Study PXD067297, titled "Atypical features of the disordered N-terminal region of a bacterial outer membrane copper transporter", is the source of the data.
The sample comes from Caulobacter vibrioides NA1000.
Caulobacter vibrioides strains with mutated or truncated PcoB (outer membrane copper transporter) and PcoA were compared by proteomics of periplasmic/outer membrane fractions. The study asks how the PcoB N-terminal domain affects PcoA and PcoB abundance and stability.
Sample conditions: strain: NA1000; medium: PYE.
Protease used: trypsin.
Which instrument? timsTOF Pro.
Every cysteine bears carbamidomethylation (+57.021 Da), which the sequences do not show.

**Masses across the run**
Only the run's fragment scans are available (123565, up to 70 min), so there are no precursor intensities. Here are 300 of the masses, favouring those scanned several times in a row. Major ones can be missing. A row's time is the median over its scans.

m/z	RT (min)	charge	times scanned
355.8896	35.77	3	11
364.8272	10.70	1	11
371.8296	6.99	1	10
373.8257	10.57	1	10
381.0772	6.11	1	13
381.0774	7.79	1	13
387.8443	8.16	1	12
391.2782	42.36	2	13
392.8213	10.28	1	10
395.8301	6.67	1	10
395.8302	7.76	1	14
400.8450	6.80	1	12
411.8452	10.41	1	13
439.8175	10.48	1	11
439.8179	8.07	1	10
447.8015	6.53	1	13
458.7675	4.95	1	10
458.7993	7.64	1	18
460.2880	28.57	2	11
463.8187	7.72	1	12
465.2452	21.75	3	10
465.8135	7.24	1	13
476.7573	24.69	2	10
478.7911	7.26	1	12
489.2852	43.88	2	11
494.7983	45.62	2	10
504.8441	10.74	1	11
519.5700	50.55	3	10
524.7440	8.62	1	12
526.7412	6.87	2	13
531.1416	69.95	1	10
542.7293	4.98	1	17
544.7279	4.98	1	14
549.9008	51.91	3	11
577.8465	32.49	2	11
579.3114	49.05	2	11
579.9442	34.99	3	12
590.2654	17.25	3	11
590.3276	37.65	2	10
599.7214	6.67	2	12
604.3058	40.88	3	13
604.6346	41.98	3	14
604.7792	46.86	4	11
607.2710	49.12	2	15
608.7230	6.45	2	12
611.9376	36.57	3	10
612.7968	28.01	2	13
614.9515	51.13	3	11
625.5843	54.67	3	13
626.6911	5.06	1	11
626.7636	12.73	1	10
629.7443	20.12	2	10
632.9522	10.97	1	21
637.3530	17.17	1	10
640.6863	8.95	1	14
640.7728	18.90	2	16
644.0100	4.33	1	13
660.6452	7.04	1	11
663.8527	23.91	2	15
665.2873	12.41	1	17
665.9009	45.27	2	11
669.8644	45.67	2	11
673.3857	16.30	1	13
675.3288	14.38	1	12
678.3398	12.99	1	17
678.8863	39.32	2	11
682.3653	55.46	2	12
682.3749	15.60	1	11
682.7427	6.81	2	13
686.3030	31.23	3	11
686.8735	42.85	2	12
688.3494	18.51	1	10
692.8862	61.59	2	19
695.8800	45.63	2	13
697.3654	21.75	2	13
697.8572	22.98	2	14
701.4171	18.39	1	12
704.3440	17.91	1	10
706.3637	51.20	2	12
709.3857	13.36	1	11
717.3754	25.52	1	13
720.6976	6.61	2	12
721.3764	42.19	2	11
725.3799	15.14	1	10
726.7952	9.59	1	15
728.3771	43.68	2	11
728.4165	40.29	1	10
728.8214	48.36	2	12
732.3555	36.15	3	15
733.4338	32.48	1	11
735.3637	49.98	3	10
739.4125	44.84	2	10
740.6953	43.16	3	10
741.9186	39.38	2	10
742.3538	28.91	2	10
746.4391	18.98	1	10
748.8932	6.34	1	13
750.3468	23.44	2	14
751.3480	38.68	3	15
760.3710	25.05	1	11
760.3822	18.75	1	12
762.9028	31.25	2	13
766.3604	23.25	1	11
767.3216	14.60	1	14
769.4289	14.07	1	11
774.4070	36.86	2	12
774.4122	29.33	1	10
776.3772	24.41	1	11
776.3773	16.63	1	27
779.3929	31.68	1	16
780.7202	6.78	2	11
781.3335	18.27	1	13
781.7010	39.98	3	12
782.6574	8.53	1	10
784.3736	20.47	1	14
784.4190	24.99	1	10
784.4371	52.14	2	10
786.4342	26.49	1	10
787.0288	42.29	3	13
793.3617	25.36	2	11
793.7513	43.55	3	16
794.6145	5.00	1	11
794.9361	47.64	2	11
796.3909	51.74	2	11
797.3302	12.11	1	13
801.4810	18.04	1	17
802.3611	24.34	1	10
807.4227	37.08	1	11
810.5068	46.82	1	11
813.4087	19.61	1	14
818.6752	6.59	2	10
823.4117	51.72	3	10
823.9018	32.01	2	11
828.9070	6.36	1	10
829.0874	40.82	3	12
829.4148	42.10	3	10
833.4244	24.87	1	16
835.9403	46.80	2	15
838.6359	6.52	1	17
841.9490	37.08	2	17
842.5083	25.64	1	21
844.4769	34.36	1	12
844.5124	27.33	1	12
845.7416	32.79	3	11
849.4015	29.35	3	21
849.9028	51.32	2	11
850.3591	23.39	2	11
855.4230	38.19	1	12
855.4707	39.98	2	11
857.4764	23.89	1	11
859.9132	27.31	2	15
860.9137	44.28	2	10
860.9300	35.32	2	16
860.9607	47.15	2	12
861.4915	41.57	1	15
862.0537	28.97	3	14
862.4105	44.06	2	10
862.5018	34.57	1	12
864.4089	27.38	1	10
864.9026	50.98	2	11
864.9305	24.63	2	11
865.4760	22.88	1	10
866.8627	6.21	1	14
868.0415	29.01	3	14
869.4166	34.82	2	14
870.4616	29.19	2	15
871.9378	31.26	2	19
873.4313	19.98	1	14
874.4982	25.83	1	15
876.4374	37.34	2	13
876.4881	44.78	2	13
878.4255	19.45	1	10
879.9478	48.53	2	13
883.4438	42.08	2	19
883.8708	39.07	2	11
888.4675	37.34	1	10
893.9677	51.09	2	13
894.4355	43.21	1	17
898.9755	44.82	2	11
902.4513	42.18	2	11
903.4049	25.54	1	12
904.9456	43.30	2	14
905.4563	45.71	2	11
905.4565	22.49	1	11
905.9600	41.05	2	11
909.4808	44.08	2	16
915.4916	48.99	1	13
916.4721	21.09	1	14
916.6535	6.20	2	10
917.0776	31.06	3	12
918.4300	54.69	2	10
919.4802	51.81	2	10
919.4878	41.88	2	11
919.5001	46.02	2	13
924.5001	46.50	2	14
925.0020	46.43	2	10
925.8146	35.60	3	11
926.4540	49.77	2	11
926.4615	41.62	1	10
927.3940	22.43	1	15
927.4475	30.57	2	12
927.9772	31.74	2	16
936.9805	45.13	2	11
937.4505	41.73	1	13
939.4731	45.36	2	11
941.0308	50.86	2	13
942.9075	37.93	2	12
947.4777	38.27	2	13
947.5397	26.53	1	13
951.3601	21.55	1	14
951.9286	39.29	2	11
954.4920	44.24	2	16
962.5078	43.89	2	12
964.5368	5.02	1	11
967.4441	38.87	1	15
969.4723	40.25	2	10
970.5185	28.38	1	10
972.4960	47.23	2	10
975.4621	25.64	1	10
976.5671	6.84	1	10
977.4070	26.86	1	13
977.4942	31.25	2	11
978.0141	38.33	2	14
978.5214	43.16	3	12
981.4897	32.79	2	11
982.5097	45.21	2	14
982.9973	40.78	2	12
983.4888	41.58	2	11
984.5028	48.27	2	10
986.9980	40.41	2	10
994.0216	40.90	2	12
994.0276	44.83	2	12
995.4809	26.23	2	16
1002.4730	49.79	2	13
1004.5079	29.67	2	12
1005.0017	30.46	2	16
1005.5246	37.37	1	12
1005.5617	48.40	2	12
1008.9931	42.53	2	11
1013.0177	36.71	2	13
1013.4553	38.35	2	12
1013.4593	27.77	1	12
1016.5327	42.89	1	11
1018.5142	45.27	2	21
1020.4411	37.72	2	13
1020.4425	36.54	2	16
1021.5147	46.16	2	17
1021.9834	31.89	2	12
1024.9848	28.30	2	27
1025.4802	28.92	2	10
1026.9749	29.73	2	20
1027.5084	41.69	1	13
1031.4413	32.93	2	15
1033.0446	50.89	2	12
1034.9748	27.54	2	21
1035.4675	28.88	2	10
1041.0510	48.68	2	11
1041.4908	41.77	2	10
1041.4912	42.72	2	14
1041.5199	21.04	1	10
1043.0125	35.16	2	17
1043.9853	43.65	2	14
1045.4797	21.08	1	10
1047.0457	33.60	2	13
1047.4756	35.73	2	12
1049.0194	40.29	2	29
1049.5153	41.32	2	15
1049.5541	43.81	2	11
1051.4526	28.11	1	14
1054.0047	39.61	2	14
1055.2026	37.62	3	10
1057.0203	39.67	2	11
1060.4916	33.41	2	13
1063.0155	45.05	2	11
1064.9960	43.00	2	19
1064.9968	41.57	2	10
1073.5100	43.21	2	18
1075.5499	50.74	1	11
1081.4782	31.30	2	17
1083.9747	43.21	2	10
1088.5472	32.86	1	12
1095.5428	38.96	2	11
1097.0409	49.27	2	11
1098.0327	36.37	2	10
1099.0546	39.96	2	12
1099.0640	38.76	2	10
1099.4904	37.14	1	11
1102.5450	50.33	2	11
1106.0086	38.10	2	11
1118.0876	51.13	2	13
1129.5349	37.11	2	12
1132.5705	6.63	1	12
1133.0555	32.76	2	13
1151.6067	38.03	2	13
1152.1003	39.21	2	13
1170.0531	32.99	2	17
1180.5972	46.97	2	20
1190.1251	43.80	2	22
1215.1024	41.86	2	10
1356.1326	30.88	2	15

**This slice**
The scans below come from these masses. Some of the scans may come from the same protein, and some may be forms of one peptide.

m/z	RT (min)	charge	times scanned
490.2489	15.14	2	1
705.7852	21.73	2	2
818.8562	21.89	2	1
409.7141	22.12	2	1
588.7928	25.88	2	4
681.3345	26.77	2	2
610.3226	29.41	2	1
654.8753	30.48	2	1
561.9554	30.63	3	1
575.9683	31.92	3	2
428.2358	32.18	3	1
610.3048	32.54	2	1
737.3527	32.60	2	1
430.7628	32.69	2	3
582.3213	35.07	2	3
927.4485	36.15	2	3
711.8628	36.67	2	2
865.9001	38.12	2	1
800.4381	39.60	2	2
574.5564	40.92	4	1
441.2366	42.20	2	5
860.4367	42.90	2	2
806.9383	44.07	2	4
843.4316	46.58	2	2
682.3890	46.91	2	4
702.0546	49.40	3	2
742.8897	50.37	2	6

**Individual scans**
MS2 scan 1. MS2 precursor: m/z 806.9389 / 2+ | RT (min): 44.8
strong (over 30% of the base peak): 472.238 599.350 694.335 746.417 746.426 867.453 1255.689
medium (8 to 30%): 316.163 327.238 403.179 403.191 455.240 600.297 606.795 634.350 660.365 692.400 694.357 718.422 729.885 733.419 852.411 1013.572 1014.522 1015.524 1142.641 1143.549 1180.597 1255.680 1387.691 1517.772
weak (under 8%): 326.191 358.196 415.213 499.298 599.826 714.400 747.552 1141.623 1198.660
Annotated peaks: 358.196 is y3 | 415.213 is y4 | 472.238 is y5 | 600.297 is y6 | 867.453 is y9 | 1014.522 is y10 | 599.350 is b6 | 746.417 is b7 | 1013.572 is b10 | 1141.623 is b11 | 1198.660 is b12 | 599.826 is b12++ | 1255.680 is b13 | 733.419 is b15++ | 718.422 is a7 | 1015.524 is y10 iso1
Candidates, best first:
* KVNSAVFPGLQGGPLE, probability 0.90
Protein: Serine hydroxymethyltransferase (glyA, Q9A8J6)

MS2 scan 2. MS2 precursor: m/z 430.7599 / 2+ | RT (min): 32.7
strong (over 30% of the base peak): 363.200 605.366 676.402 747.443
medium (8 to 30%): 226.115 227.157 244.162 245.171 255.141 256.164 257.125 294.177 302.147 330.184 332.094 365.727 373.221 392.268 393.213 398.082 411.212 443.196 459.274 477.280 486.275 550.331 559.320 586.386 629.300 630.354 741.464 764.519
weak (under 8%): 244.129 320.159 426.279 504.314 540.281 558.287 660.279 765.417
Annotated peaks: 244.162 is y2 | 504.314 is y4 | 605.366 is y5 | 676.402 is y6 | 747.443 is y7 | 256.164 is b3 | 294.177 is y5-H2O++ | 486.275 is b5-H2O | 244.129 is int AAT | 302.147 is int ATF-H2O | 320.159 is int ATF
Candidates, best first:
* LAATFLPK, probability 0.90
Protein: diguanylate cyclase (dgcB, A0A0H3CAN8)

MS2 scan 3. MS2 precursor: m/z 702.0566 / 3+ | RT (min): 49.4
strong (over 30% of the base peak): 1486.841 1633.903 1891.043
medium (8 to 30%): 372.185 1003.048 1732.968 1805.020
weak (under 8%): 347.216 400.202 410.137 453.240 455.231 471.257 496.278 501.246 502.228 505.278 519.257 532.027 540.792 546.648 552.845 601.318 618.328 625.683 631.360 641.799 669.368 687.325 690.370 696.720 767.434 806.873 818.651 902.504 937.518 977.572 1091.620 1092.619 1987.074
Annotated peaks: 767.434 is y7 | 977.572 is y9 | 1091.620 is y11 | 1486.841 is y15 | 1633.903 is y16 | 1732.968 is y17 | 902.504 is y18++ | 1891.043 is y19 | 1003.048 is y20++ | 372.185 is b4 | 471.257 is b5 | 618.328 is b6 | 937.518 is y19-NH3++ | 1987.074 is y20-H2O | 453.240 is b5-H2O | 1092.619 is y11 iso1
Candidates, best first:
* VNSAVFPGLQGGPLEHVIAAK, probability 0.90
Protein: Serine hydroxymethyltransferase (glyA, Q9A8J6)

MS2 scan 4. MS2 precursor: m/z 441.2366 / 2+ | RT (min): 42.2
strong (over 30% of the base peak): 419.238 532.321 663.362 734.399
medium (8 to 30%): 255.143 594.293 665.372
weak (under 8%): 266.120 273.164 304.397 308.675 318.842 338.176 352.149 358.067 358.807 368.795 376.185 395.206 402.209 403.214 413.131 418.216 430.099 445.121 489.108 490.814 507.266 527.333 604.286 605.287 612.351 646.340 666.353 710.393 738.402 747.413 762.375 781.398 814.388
Annotated peaks: 419.238 is y3 | 532.321 is y4 | 663.362 is y5 | 734.399 is y6 | 255.143 is y2-NH3 | 402.209 is y3-NH3 | 646.340 is y5-NH3
Candidates, best first:
* FAMIFPR, probability 0.99
Protein: diguanylate cyclase (dgcB, A0A0H3CAN8)

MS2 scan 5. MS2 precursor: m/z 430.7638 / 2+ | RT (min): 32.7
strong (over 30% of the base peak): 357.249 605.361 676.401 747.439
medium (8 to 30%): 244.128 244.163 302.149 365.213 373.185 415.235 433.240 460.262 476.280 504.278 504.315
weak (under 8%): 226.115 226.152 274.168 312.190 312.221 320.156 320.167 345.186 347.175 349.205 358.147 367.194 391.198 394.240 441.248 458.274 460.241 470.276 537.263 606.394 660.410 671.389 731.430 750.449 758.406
Same precursor as scan 2 and at about the same time. Recurring here: scan 2's y2, y4, y5, y6 and y7.
Annotated peaks: 244.163 is y2 | 357.249 is y3 | 504.315 is y4 | 605.361 is y5 | 676.401 is y6 | 747.439 is y7 | 504.278 is b5 | 226.152 is y2-H2O | 365.213 is y7-H2O++ | 226.115 is int AAT-H2O | 244.128 is int AAT | 302.149 is int ATF-H2O | 320.156 is int ATF | 391.198 is int AATF | 433.240 is int ATFL
Candidates, best first:
* LAATFLPK, probability 0.99
Protein: diguanylate cyclase (dgcB, A0A0H3CAN8)

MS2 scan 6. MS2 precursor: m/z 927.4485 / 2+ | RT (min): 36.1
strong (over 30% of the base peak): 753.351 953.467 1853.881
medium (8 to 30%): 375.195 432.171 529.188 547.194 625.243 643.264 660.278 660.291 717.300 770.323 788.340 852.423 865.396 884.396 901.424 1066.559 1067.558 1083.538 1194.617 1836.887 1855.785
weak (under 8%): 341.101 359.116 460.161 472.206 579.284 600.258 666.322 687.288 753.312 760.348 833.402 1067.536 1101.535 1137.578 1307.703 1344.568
Annotated peaks: 375.195 is y3 | 579.284 is y5 | 666.322 is y6 | 753.351 is y7 | 852.423 is y8 | 953.467 is y9 | 1066.559 is y10 | 1137.578 is y11 | 1194.617 is y12 | 1307.703 is y13 | 833.402 is y16++ | 432.171 is b4 | 547.194 is b5 | 660.278 is b6 | 717.300 is b7 | 788.340 is b8 | 901.424 is b9 | 1101.535 is b11 | 529.188 is b5-H2O | 643.264 is b6-NH3 | 770.323 is b8-H2O | 884.396 is b9-NH3 | 1083.538 is b11-H2O | 760.348 is a8 | 1853.881 is precursor | 359.116 is int NED | 472.206 is int NEDL | 1067.558 is y10 iso1
Candidates, best first:
* STNEDLGAITVSSGFAER, probability 0.99
Protein: diguanylate cyclase (dgcB, A0A0H3CAN8)

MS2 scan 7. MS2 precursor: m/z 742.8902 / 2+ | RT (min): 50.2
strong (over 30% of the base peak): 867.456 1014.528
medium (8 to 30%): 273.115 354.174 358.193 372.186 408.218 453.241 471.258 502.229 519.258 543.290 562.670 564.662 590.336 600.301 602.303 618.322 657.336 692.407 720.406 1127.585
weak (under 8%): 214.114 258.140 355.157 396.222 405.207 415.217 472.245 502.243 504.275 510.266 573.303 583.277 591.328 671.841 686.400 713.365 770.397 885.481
Compared with scan 1, this peptide measures about 128.10 Da lighter. Shared peaks include scan 1's y3, y4, y5, y6, y9 and y10. Shifted by that mass: scan 1's b6 to 471.258 (b5 here), b7 to 618.322 (b6 here), b10 to 885.481 (b9 here), b13 to 1127.585 (b12 here).
Annotated peaks: 358.193 is y3 | 415.217 is y4 | 472.245 is y5 | 600.301 is y6 | 770.397 is y8 | 867.456 is y9 | 1014.528 is y10 | 372.186 is b4 | 471.258 is b5 | 618.322 is b6 | 885.481 is b9 | 1127.585 is b12 | 583.277 is y6-NH3 | 354.174 is b4-H2O | 355.157 is b4-NH3 | 453.241 is b5-H2O | 396.222 is int PGLQ | 510.266 is int PGLQGG
Candidates, best first:
* VNSAVFPGLQGGPLE, probability 0.99
Protein: Serine hydroxymethyltransferase (glyA, Q9A8J6)

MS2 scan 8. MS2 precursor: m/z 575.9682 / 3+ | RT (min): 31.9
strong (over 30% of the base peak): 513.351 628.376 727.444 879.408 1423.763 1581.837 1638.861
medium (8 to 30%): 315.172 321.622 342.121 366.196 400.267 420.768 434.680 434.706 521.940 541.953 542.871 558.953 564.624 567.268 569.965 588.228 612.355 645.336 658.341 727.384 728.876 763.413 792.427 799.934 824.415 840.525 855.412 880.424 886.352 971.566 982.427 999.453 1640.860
Annotated peaks: 400.267 is y3 | 513.351 is y4 | 628.376 is y5 | 727.444 is y6 | 840.525 is y7 | 420.768 is y7++ | 971.566 is y8 | 1423.763 is y12 | 1581.837 is y14 | 1638.861 is y15 | 321.622 is b7++ | 999.453 is b10 | 434.680 is b9-H2O++ | 569.965 is precursor-H2O+++
Candidates, best first:
* SGGTDSHLMLVDLRPK, probability 0.99
Protein: Serine hydroxymethyltransferase (glyA, Q9A8J6)

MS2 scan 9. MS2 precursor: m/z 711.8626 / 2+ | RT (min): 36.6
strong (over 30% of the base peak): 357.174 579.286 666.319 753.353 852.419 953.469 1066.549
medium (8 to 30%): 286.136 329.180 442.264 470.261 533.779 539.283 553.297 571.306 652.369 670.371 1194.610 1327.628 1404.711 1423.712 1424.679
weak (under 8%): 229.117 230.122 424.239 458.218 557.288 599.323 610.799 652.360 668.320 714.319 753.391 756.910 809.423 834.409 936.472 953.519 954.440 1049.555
Compared with scan 6, the neutral mass is about 431.17 Da lighter. Shared peaks include scan 6's y5, y6, y7, y8, y9, y10 and y12. Shifted by that mass: scan 6's b7 to 286.136 (b3 here), b8 to 357.174 (b4 here), b9 to 470.261 (b5 here), b11 to 670.371 (b7 here).
Annotated peaks: 579.286 is y5 | 666.319 is y6 | 753.353 is y7 | 852.419 is y8 | 953.469 is y9 | 1066.549 is y10 | 533.779 is y10++ | 1194.610 is y12 | 229.117 is b2 | 286.136 is b3 | 357.174 is b4 | 470.261 is b5 | 571.306 is b6 | 670.371 is b7 | 834.409 is y8-H2O | 553.297 is b6-H2O | 652.369 is b7-H2O | 329.180 is a4 | 442.264 is a5
Candidates, best first:
* DLGAITVSSGFAER, probability 0.99
Protein: diguanylate cyclase (dgcB, A0A0H3CAN8)

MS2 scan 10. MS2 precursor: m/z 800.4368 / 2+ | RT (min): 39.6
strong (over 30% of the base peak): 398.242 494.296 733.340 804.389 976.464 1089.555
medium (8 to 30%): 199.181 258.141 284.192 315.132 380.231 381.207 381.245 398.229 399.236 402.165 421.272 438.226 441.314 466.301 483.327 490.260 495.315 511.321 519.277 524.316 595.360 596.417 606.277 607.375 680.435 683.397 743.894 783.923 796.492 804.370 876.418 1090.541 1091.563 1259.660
Annotated peaks: 490.260 is y5 | 733.340 is y8 | 804.389 is y9 | 976.464 is y11 | 1089.555 is y12 | 1259.660 is y14 | 743.894 is y16++ | 398.242 is b4 | 511.321 is b5 | 796.492 is b8 | 258.141 is y2-NH3 | 380.231 is b4-H2O | 381.207 is b4-NH3 | 494.296 is b5-NH3 | 607.375 is b6-NH3 | 199.181 is a2 | 483.327 is a5
Candidates, best first:
* LLNGLLTAAGADSAGQK, probability 0.99
Protein: Histidine--tRNA ligase (hisS, Q9A2P3)

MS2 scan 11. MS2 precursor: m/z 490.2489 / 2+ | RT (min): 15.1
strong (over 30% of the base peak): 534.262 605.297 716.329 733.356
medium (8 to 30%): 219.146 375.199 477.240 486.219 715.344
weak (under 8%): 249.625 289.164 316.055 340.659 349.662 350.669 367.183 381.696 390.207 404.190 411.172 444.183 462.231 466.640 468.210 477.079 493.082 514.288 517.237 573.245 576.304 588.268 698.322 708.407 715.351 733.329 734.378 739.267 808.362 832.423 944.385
Annotated peaks: 289.164 is y3 | 390.207 is y4 | 477.240 is y5 | 534.262 is y6 | 605.297 is y7 | 733.356 is y8 | 367.183 is y8++ | 832.423 is y9 | 375.199 is b3 | 517.237 is y6-NH3 | 588.268 is y7-NH3 | 715.351 is y8-H2O | 716.329 is y8-NH3 | 219.146 is a2
Candidates, best first:
* FVQAGSTGGR, probability 0.99
Protein: Histidine--tRNA ligase (hisS, Q9A2P3)

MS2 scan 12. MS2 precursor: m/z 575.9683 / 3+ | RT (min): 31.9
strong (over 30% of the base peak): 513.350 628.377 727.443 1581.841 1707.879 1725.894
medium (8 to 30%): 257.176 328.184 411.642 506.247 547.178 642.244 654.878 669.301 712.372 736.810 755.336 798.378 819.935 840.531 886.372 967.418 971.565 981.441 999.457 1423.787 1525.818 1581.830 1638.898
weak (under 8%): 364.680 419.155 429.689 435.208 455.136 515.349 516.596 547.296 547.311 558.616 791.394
The same precursor as scan 8 and at about the same time. The peaks in common include that scan's b10, y4, y5, y6, y7, y8, y12 and y14.
Annotated peaks: 513.350 is y4 | 257.176 is y4++ | 628.377 is y5 | 727.443 is y6 | 840.531 is y7 | 971.565 is y8 | 654.878 is y11++ | 1423.787 is y12 | 1581.841 is y14 | 819.935 is y15++ | 642.244 is b7 | 755.336 is b8 | 886.372 is b9 | 999.457 is b10 | 981.441 is b10-H2O | 1725.894 is precursor | 328.184 is int LVD
Candidates, best first:
* SGGTDSHLMLVDLRPK, probability 0.99
Protein: Serine hydroxymethyltransferase (glyA, Q9A8J6)

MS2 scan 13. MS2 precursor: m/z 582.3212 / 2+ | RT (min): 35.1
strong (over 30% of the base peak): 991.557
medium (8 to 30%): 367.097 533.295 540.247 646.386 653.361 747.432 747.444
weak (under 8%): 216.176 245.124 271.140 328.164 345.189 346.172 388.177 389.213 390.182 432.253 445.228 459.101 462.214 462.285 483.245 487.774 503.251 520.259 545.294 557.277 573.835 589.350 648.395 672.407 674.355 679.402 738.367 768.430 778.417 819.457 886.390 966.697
Annotated peaks: 432.253 is y4 | 533.295 is y5 | 646.386 is y6 | 747.432 is y7 | 991.557 is y9 | 487.774 is y9-NH3++ | 328.164 is int PFT-H2O | 346.172 is int PFT
Candidates, best first:
* TAPFTITSGIR, probability 0.99
Protein: Serine hydroxymethyltransferase (glyA, Q9A8J6)

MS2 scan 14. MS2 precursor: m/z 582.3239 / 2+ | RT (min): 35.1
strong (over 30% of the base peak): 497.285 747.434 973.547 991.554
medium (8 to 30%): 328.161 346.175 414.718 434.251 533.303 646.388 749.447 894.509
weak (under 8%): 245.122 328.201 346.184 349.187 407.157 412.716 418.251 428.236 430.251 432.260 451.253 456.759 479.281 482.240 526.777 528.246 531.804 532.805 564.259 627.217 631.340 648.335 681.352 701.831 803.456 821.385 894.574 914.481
Same precursor as scan 13 and at about the same time. Recurring here: scan 13's y4, y5, y6, y7 and y9.
Annotated peaks: 432.260 is y4 | 533.303 is y5 | 646.388 is y6 | 747.434 is y7 | 894.509 is y8 | 991.554 is y9 | 531.804 is y10++ | 631.340 is b6 | 328.201 is y3-NH3 | 973.547 is y9-H2O | 346.175 is int PFT
Candidates, best first:
* TAPFTITSGIR, probability 0.99
Protein: Serine hydroxymethyltransferase (glyA, Q9A8J6)

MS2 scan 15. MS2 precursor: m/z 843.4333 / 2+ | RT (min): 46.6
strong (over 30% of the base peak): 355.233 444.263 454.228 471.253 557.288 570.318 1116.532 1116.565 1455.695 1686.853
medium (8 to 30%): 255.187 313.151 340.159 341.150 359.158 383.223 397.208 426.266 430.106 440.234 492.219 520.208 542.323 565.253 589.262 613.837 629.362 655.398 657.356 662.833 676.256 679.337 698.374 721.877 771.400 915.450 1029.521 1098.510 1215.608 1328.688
Annotated peaks: 915.450 is y8 | 1029.521 is y10 | 1116.532 is y11 | 1215.608 is y12 | 1328.688 is y13 | 721.877 is y14++ | 471.253 is b5 | 570.318 is b6 | 657.356 is b7 | 771.400 is b9 | 662.833 is b14++ | 1455.695 is b15 | 1098.510 is y11-H2O | 340.159 is b4-H2O | 341.150 is b4-NH3 | 454.228 is b5-NH3 | 629.362 is a7
Candidates, best first:
* SGVNIVSGGTDSHLMLV, probability 0.99
Protein: Serine hydroxymethyltransferase (glyA, Q9A8J6)

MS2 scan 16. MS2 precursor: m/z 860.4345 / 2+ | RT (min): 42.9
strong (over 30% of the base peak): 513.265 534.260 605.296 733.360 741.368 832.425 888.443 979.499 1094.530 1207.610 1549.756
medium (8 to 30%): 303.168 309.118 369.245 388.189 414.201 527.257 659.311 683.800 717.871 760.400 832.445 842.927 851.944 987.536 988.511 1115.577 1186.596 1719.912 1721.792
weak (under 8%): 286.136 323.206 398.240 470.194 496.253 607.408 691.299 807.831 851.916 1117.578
Against scan 11, the neutral mass is about 740.37 Da heavier. The peaks in common include that scan's y6, y7, y8 and y9. Moved by the same mass: that scan's b3 to 1115.577 (b10 here).
Annotated peaks: 534.260 is y6 | 605.296 is y7 | 733.360 is y8 | 832.425 is y9 | 979.499 is y10 | 1094.530 is y11 | 1207.610 is y12 | 717.871 is y14++ | 1549.756 is y15 | 286.136 is b3 | 414.201 is b4 | 513.265 is b5 | 741.368 is b7 | 888.443 is b8 | 1115.577 is b10 | 1186.596 is b11 | 851.916 is precursor-NH3++
Candidates, best first:
* AVDQVLDFVQAGSTGGR, probability 0.99
Protein: Histidine--tRNA ligase (hisS, Q9A2P3)

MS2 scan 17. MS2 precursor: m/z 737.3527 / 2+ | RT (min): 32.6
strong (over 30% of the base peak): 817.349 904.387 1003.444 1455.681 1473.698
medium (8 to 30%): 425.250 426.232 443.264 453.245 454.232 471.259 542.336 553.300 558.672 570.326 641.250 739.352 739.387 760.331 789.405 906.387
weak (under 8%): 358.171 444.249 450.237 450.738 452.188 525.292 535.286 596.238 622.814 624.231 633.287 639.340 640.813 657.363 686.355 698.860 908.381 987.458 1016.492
Relative to scan 15, this peptide measures about 212.16 Da lighter. The peaks in common include scan 15's b5, b6 and b7. Moved by the same mass: that scan's y10 to 817.349 (y8 here), y11 to 904.387 (y9 here), y12 to 1003.444 (y10 here).
Annotated peaks: 760.331 is y7 | 817.349 is y8 | 904.387 is y9 | 1003.444 is y10 | 358.171 is b4 | 471.259 is b5 | 570.326 is b6 | 657.363 is b7 | 987.458 is b11 | 453.245 is b5-H2O | 454.232 is b5-NH3 | 553.300 is b6-NH3 | 639.340 is b7-H2O | 443.264 is a5 | 1473.698 is precursor
Candidates, best first:
* SGVNIVSGGTDSHLM, probability 0.90
Protein: Serine hydroxymethyltransferase (glyA, Q9A8J6)

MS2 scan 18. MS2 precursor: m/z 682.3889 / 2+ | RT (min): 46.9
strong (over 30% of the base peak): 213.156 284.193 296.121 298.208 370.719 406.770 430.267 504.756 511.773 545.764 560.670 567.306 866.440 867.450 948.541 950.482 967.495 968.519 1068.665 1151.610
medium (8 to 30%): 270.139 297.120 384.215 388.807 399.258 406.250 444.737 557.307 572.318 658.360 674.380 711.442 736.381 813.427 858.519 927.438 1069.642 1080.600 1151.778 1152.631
Annotated peaks: 296.121 is y2 | 866.440 is y7 | 967.495 is y8 | 1080.600 is y9 | 1151.610 is y10 | 213.156 is b2 | 284.193 is b3 | 711.442 is b7 | 858.519 is b8 | 1068.665 is b10 | 950.482 is y8-NH3 | 567.306 is y10-H2O++ | 298.208 is int LAL | 399.258 is int LALT
Candidates, best first:
* VLALTGRFPIYN, probability 0.99
Protein: Serine hydroxymethyltransferase (glyA, Q9A8J6)

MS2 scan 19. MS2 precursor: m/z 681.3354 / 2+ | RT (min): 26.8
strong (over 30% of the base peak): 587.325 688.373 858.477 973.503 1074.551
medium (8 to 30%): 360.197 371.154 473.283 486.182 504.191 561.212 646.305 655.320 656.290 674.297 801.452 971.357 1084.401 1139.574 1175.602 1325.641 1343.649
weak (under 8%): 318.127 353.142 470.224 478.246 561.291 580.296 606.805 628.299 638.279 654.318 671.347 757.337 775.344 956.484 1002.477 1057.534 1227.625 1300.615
Annotated peaks: 360.197 is y3 | 473.283 is y4 | 587.325 is y5 | 688.373 is y6 | 801.452 is y7 | 858.477 is y8 | 973.503 is y9 | 1074.551 is y10 | 1175.602 is y11 | 504.191 is b5 | 561.212 is b6 | 674.297 is b7 | 775.344 is b8 | 1002.477 is b10 | 671.347 is y6-NH3 | 956.484 is y9-NH3 | 478.246 is y9-H2O++ | 1057.534 is y10-NH3 | 371.154 is b4-H2O | 486.182 is b5-H2O | 656.290 is b7-H2O | 757.337 is b8-H2O | 646.305 is a7 | 318.127 is int TTD
Candidates, best first:
* DATTDGLTNLANR, probability 0.99
Protein: diguanylate cyclase (dgcB, A0A0H3CAN8)

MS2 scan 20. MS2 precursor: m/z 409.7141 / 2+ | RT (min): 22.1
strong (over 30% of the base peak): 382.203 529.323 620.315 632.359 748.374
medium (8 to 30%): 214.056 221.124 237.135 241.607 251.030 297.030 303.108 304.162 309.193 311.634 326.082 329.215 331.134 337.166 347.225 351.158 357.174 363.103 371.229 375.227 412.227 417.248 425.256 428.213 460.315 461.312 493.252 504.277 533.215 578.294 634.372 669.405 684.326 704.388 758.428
Annotated peaks: 347.225 is y3 | 460.315 is y4 | 632.359 is y6 | 329.215 is y3-H2O
Candidates, best first:
* DAGDILSK, probability 0.60
* DAGDLLSK, probability 0.30
Protein: diguanylate cyclase (dgcB, A0A0H3CAN8)

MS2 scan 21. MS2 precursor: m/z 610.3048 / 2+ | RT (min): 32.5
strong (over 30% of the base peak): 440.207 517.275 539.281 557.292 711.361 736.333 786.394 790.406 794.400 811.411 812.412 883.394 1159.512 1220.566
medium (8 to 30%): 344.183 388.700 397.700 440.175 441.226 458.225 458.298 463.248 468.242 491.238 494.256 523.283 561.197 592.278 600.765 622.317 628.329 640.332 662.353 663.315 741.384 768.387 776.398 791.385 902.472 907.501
Annotated peaks: 491.238 is y4 | 592.278 is y5 | 663.315 is y6 | 458.225 is b5 | 557.292 is b6 | 628.329 is b7 | 440.207 is b5-H2O | 539.281 is b6-H2O | 711.361 is b8-H2O | 812.412 is b9-H2O | 344.183 is int TLE
Candidates, best first:
* EAASVVATTLEE, probability 0.90
Protein: diguanylate cyclase (dgcB, A0A0H3CAN8)

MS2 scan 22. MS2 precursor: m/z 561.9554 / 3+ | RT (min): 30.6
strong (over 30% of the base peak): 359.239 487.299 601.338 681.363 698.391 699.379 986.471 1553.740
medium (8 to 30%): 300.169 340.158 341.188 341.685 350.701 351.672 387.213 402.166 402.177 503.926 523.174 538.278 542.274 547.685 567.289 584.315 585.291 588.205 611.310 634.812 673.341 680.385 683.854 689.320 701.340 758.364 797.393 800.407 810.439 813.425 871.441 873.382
Annotated peaks: 359.239 is y3 | 487.299 is y5 | 601.338 is y6 | 698.391 is y7 | 813.425 is y8 | 300.169 is b2 | 538.278 is b4 | 701.340 is b5 | 800.407 is b6 | 871.441 is b7 | 986.471 is b8 | 542.274 is b9++ | 584.315 is y6-NH3 | 681.363 is y7-NH3 | 341.188 is y7-NH3++ | 683.854 is y13-H2O++ | 1553.740 is y14-NH3 | 673.341 is a5 | 402.177 is int THY
Candidates, best first:
* LWTHYVADPNGALAR, probability 0.99
Protein: diguanylate cyclase (dgcB, A0A0H3CAN8)

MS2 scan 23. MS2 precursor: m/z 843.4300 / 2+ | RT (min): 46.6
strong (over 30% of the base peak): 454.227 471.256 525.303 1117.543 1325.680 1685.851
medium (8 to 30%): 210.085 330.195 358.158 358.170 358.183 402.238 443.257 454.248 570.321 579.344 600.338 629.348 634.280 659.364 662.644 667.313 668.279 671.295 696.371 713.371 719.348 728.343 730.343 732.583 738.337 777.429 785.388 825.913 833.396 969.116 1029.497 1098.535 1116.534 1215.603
Same precursor as scan 15 and at about the same time. The peaks in common include scan 15's b5, b6, y11 and y12.
Annotated peaks: 1029.497 is y10 | 1116.534 is y11 | 1215.603 is y12 | 358.170 is b4 | 471.256 is b5 | 570.321 is b6 | 728.343 is b15++ | 454.227 is b5-NH3 | 696.371 is b8-H2O | 719.348 is b15-H2O++ | 443.257 is a5 | 1685.851 is precursor
Candidates, best first:
* SGVNIVSGGTDSHLMLV, probability 0.90
Protein: Serine hydroxymethyltransferase (glyA, Q9A8J6)

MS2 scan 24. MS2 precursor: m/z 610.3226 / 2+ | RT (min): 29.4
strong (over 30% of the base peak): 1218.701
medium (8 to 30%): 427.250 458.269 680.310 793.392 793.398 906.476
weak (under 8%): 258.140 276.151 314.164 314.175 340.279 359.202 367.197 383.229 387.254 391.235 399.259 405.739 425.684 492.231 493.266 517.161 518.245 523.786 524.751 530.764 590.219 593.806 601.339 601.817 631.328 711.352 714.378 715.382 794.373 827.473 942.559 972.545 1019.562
Annotated peaks: 276.151 is y2 | 492.231 is y4 | 680.310 is y6 | 793.392 is y7 | 906.476 is y8 | 1019.562 is y9 | 314.175 is b3 | 427.250 is b4 | 258.140 is y2-H2O | 399.259 is a4 | 601.817 is precursor-NH3++
Candidates, best first:
* AELLLSTTDEK, probability 0.99
Protein: Histidine--tRNA ligase (hisS, Q9A2P3)

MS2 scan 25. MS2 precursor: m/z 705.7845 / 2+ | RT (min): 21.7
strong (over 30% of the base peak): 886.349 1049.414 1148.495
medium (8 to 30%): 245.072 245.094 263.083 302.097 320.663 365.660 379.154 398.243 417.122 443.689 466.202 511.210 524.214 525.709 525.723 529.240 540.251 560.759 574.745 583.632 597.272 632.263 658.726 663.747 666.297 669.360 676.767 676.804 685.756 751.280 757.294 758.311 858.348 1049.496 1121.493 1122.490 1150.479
Annotated peaks: 263.083 is y2 | 540.251 is b4 | 597.272 is b5 | 757.294 is b6 | 379.154 is b6++ | 886.349 is b7 | 1049.414 is b8 | 1148.495 is b9 | 574.745 is b9++ | 632.263 is b10++ | 245.072 is y2-H2O | 466.202 is b3-NH3 | 858.348 is a7
Candidates, best first:
* RYYGGCEYVDE, probability 0.99
Protein: Serine hydroxymethyltransferase (glyA, Q9A8J6)

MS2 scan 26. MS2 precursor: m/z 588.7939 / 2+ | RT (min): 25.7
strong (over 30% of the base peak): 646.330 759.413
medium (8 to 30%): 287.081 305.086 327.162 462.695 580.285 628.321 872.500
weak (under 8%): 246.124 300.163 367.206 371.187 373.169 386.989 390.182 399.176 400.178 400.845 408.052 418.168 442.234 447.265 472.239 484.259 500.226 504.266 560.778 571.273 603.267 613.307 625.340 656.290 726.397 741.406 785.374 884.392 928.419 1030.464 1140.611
Annotated peaks: 442.234 is y4 | 646.330 is y6 | 759.413 is y7 | 872.500 is y8 | 305.086 is b3 | 418.168 is b4 | 1030.464 is b10 | 367.206 is y3-H2O | 628.321 is y6-H2O | 741.406 is y7-H2O | 287.081 is b3-H2O | 580.285 is precursor-NH3++
Candidates, best first:
* GSCLIGFGHTK, probability 0.99
Protein: Ribonuclease PH (rph, B8GXP2)

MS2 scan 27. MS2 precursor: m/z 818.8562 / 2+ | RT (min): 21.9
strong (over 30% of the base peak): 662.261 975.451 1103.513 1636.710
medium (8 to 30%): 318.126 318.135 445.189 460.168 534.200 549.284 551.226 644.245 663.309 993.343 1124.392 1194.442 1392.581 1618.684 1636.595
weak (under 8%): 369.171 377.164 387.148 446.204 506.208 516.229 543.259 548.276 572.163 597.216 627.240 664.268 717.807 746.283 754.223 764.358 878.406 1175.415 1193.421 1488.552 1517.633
Annotated peaks: 548.276 is y4 | 663.309 is y5 | 764.358 is y6 | 878.406 is y7 | 975.451 is y8 | 1103.513 is y9 | 717.807 is y12++ | 318.126 is b3 | 534.200 is b5 | 662.261 is b6 | 1392.581 is b12 | 543.259 is y9-H2O++ | 1517.633 is y13-H2O | 387.148 is b4-H2O | 644.245 is b6-H2O | 506.208 is a5 | 1636.710 is precursor | 460.168 is int DSEQ
Candidates, best first:
* TTDSEQPNTDFRPE, probability 0.99
Protein: Histidine--tRNA ligase (hisS, Q9A2P3)

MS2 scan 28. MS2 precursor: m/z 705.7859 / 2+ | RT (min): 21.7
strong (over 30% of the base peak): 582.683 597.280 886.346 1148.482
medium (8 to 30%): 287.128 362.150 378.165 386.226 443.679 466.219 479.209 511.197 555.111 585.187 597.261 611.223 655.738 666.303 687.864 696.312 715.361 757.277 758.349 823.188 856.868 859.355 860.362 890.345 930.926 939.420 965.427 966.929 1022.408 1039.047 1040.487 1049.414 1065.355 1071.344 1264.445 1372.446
The same precursor as scan 25 and at about the same time. Shared peaks include scan 25's b5, b7, b8 and b9.
Annotated peaks: 362.150 is y3 | 597.280 is b5 | 886.346 is b7 | 443.679 is b7++ | 1049.414 is b8 | 1148.482 is b9 | 378.165 is int YVD
Candidates, best first:
* RYYGGCEYVDE, probability 0.55
* another sequence or form, probability 0.45
Protein: Serine hydroxymethyltransferase (glyA, Q9A8J6), if the peptide is right

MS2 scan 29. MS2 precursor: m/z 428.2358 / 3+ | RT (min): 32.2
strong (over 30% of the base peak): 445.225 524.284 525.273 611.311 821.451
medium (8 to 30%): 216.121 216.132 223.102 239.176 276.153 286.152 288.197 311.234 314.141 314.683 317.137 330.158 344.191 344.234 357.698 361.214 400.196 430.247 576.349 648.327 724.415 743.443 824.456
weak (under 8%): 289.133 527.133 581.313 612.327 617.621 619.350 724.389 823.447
Annotated peaks: 361.214 is y3 | 524.284 is y4 | 611.311 is y5 | 724.389 is y6 | 821.451 is y7 | 344.191 is y3-NH3 | 445.225 is b3-NH3
Candidates, best first:
* WFKPISYSVR, probability 0.99
Protein: Serine hydroxymethyltransferase (glyA, Q9A8J6)

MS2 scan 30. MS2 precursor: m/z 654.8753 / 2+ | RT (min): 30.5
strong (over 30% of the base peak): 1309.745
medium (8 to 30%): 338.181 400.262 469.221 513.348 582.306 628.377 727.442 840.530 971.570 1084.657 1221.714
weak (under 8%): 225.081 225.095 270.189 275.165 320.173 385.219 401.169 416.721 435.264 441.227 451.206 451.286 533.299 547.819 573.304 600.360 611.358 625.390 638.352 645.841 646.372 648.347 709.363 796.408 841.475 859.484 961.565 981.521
Relative to scan 8, this peptide measures about 417.15 Da lighter. Recurring here: that scan's y3, y4, y5, y6, y7 and y8. Moved by the same mass: scan 8's b10 to 582.306 (b5 here), y15 to 1221.714 (y10 here).
Annotated peaks: 400.262 is y3 | 513.348 is y4 | 628.377 is y5 | 727.442 is y6 | 840.530 is y7 | 971.570 is y8 | 1084.657 is y9 | 1221.714 is y10 | 611.358 is y10++ | 225.095 is b2 | 338.181 is b3 | 469.221 is b4 | 582.306 is b5 | 796.408 is b7 | 533.299 is b9++ | 320.173 is b3-H2O | 451.206 is b4-H2O | 573.304 is b10-NH3++ | 441.227 is a4 | 646.372 is precursor-NH3++ | 385.219 is int DLR
Candidates, best first:
* SHLMLVDLRPK, probability 0.99
Protein: Serine hydroxymethyltransferase (glyA, Q9A8J6)

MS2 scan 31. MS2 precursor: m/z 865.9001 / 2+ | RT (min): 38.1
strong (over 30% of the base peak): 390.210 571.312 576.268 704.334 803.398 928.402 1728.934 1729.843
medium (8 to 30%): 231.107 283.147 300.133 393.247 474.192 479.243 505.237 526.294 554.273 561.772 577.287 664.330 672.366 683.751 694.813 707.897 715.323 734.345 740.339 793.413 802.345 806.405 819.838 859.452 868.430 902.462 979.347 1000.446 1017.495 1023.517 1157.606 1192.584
Annotated peaks: 390.210 is y4 | 505.237 is y5 | 576.268 is y6 | 704.334 is y7 | 803.398 is y8 | 902.462 is y9 | 1017.495 is y10 | 554.273 is b5 | 928.402 is b8 | 694.813 is y13-NH3++
Candidates, best first:
* [Gln->pyro-Glu]-QITLDCDVVQADGGTR, probability 0.99
Protein: Ribonuclease PH (rph, B8GXP2)

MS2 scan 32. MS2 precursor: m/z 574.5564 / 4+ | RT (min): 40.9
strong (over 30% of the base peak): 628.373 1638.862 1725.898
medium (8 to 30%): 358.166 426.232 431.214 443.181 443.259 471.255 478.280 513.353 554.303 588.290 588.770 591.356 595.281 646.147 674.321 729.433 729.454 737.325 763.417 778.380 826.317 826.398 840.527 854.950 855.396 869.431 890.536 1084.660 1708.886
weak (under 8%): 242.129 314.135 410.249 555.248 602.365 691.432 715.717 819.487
Compared with scan 12, this peptide measures about 569.31 Da heavier. Shared peaks include that scan's y4, y5 and y7.
Annotated peaks: 513.353 is y4 | 628.373 is y5 | 840.527 is y7 | 1084.660 is y9 | 1638.862 is y15 | 1725.898 is y16 | 358.166 is b4 | 471.255 is b5 | 602.365 is y10-H2O++ | 1708.886 is y16-NH3 | 854.950 is y16-NH3++ | 443.259 is a5
Candidates, best first:
* SGVNIVSGGTDSHLMLVDLRPK, probability 0.90
Protein: Serine hydroxymethyltransferase (glyA, Q9A8J6)

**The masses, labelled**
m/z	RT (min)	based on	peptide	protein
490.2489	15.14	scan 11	FVQAGSTGGR	hisS
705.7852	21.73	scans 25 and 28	RYYGGCEYVDE	glyA
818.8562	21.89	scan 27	TTDSEQPNTDFRPE	hisS
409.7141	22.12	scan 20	DAGDILSK (I or L uncertain)	dgcB
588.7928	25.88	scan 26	GSCLIGFGHTK	rph
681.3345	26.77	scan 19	DATTDGLTNLANR	dgcB
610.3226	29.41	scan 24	AELLLSTTDEK	hisS
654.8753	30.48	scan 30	SHLMLVDLRPK	glyA
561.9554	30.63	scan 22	LWTHYVADPNGALAR	dgcB
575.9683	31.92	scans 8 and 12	SGGTDSHLMLVDLRPK	glyA
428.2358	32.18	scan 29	WFKPISYSVR	glyA
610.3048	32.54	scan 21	EAASVVATTLEE	dgcB
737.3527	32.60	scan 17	SGVNIVSGGTDSHLM	glyA
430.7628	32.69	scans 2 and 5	LAATFLPK	dgcB
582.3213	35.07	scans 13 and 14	TAPFTITSGIR	glyA
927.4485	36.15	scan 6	STNEDLGAITVSSGFAER	dgcB
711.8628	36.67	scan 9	DLGAITVSSGFAER	dgcB
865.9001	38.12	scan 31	[Gln->pyro-Glu]-QITLDCDVVQADGGTR	rph
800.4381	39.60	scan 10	LLNGLLTAAGADSAGQK	hisS
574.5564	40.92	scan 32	SGVNIVSGGTDSHLMLVDLRPK	glyA
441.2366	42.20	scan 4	FAMIFPR	dgcB
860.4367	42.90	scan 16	AVDQVLDFVQAGSTGGR	hisS
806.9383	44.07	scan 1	KVNSAVFPGLQGGPLE	glyA
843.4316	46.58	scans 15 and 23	SGVNIVSGGTDSHLMLV	glyA
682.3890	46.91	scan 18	VLALTGRFPIYN	glyA
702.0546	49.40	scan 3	VNSAVFPGLQGGPLEHVIAAK	glyA
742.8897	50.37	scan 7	VNSAVFPGLQGGPLE	glyA

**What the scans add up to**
- Scans 1, 3, 7, 8, 12, 13, 14, 15, 17, 18, 23, 25, 29, 30 and 32: 12 peptides of Serine hydroxymethyltransferase (glyA, Q9A8J6). These scans cover residues 70-80, 146-155, 257-278, 311-332, 359-369 and 418-429 of its 429 residues. Scan 28 may belong here too.
- Scans 2, 4, 5, 6, 9, 19, 20, 21 and 22: 8 peptides of diguanylate cyclase (dgcB, A0A0H3CAN8). These scans cover residues 38-52, 72-79, 88-95, 179-191, 263-281 and 295-312 of its 353 residues.
- Scans 10, 11, 16, 24 and 27: 5 peptides of Histidine--tRNA ligase (hisS, Q9A2P3). These scans cover residues 2-15, 181-197, 240-256 and 317-327 of its 495 residues.
- Scans 26 and 31: 2 peptides of Ribonuclease PH (rph, B8GXP2). These scans cover residues 26-36 and 111-126 of its 238 residues.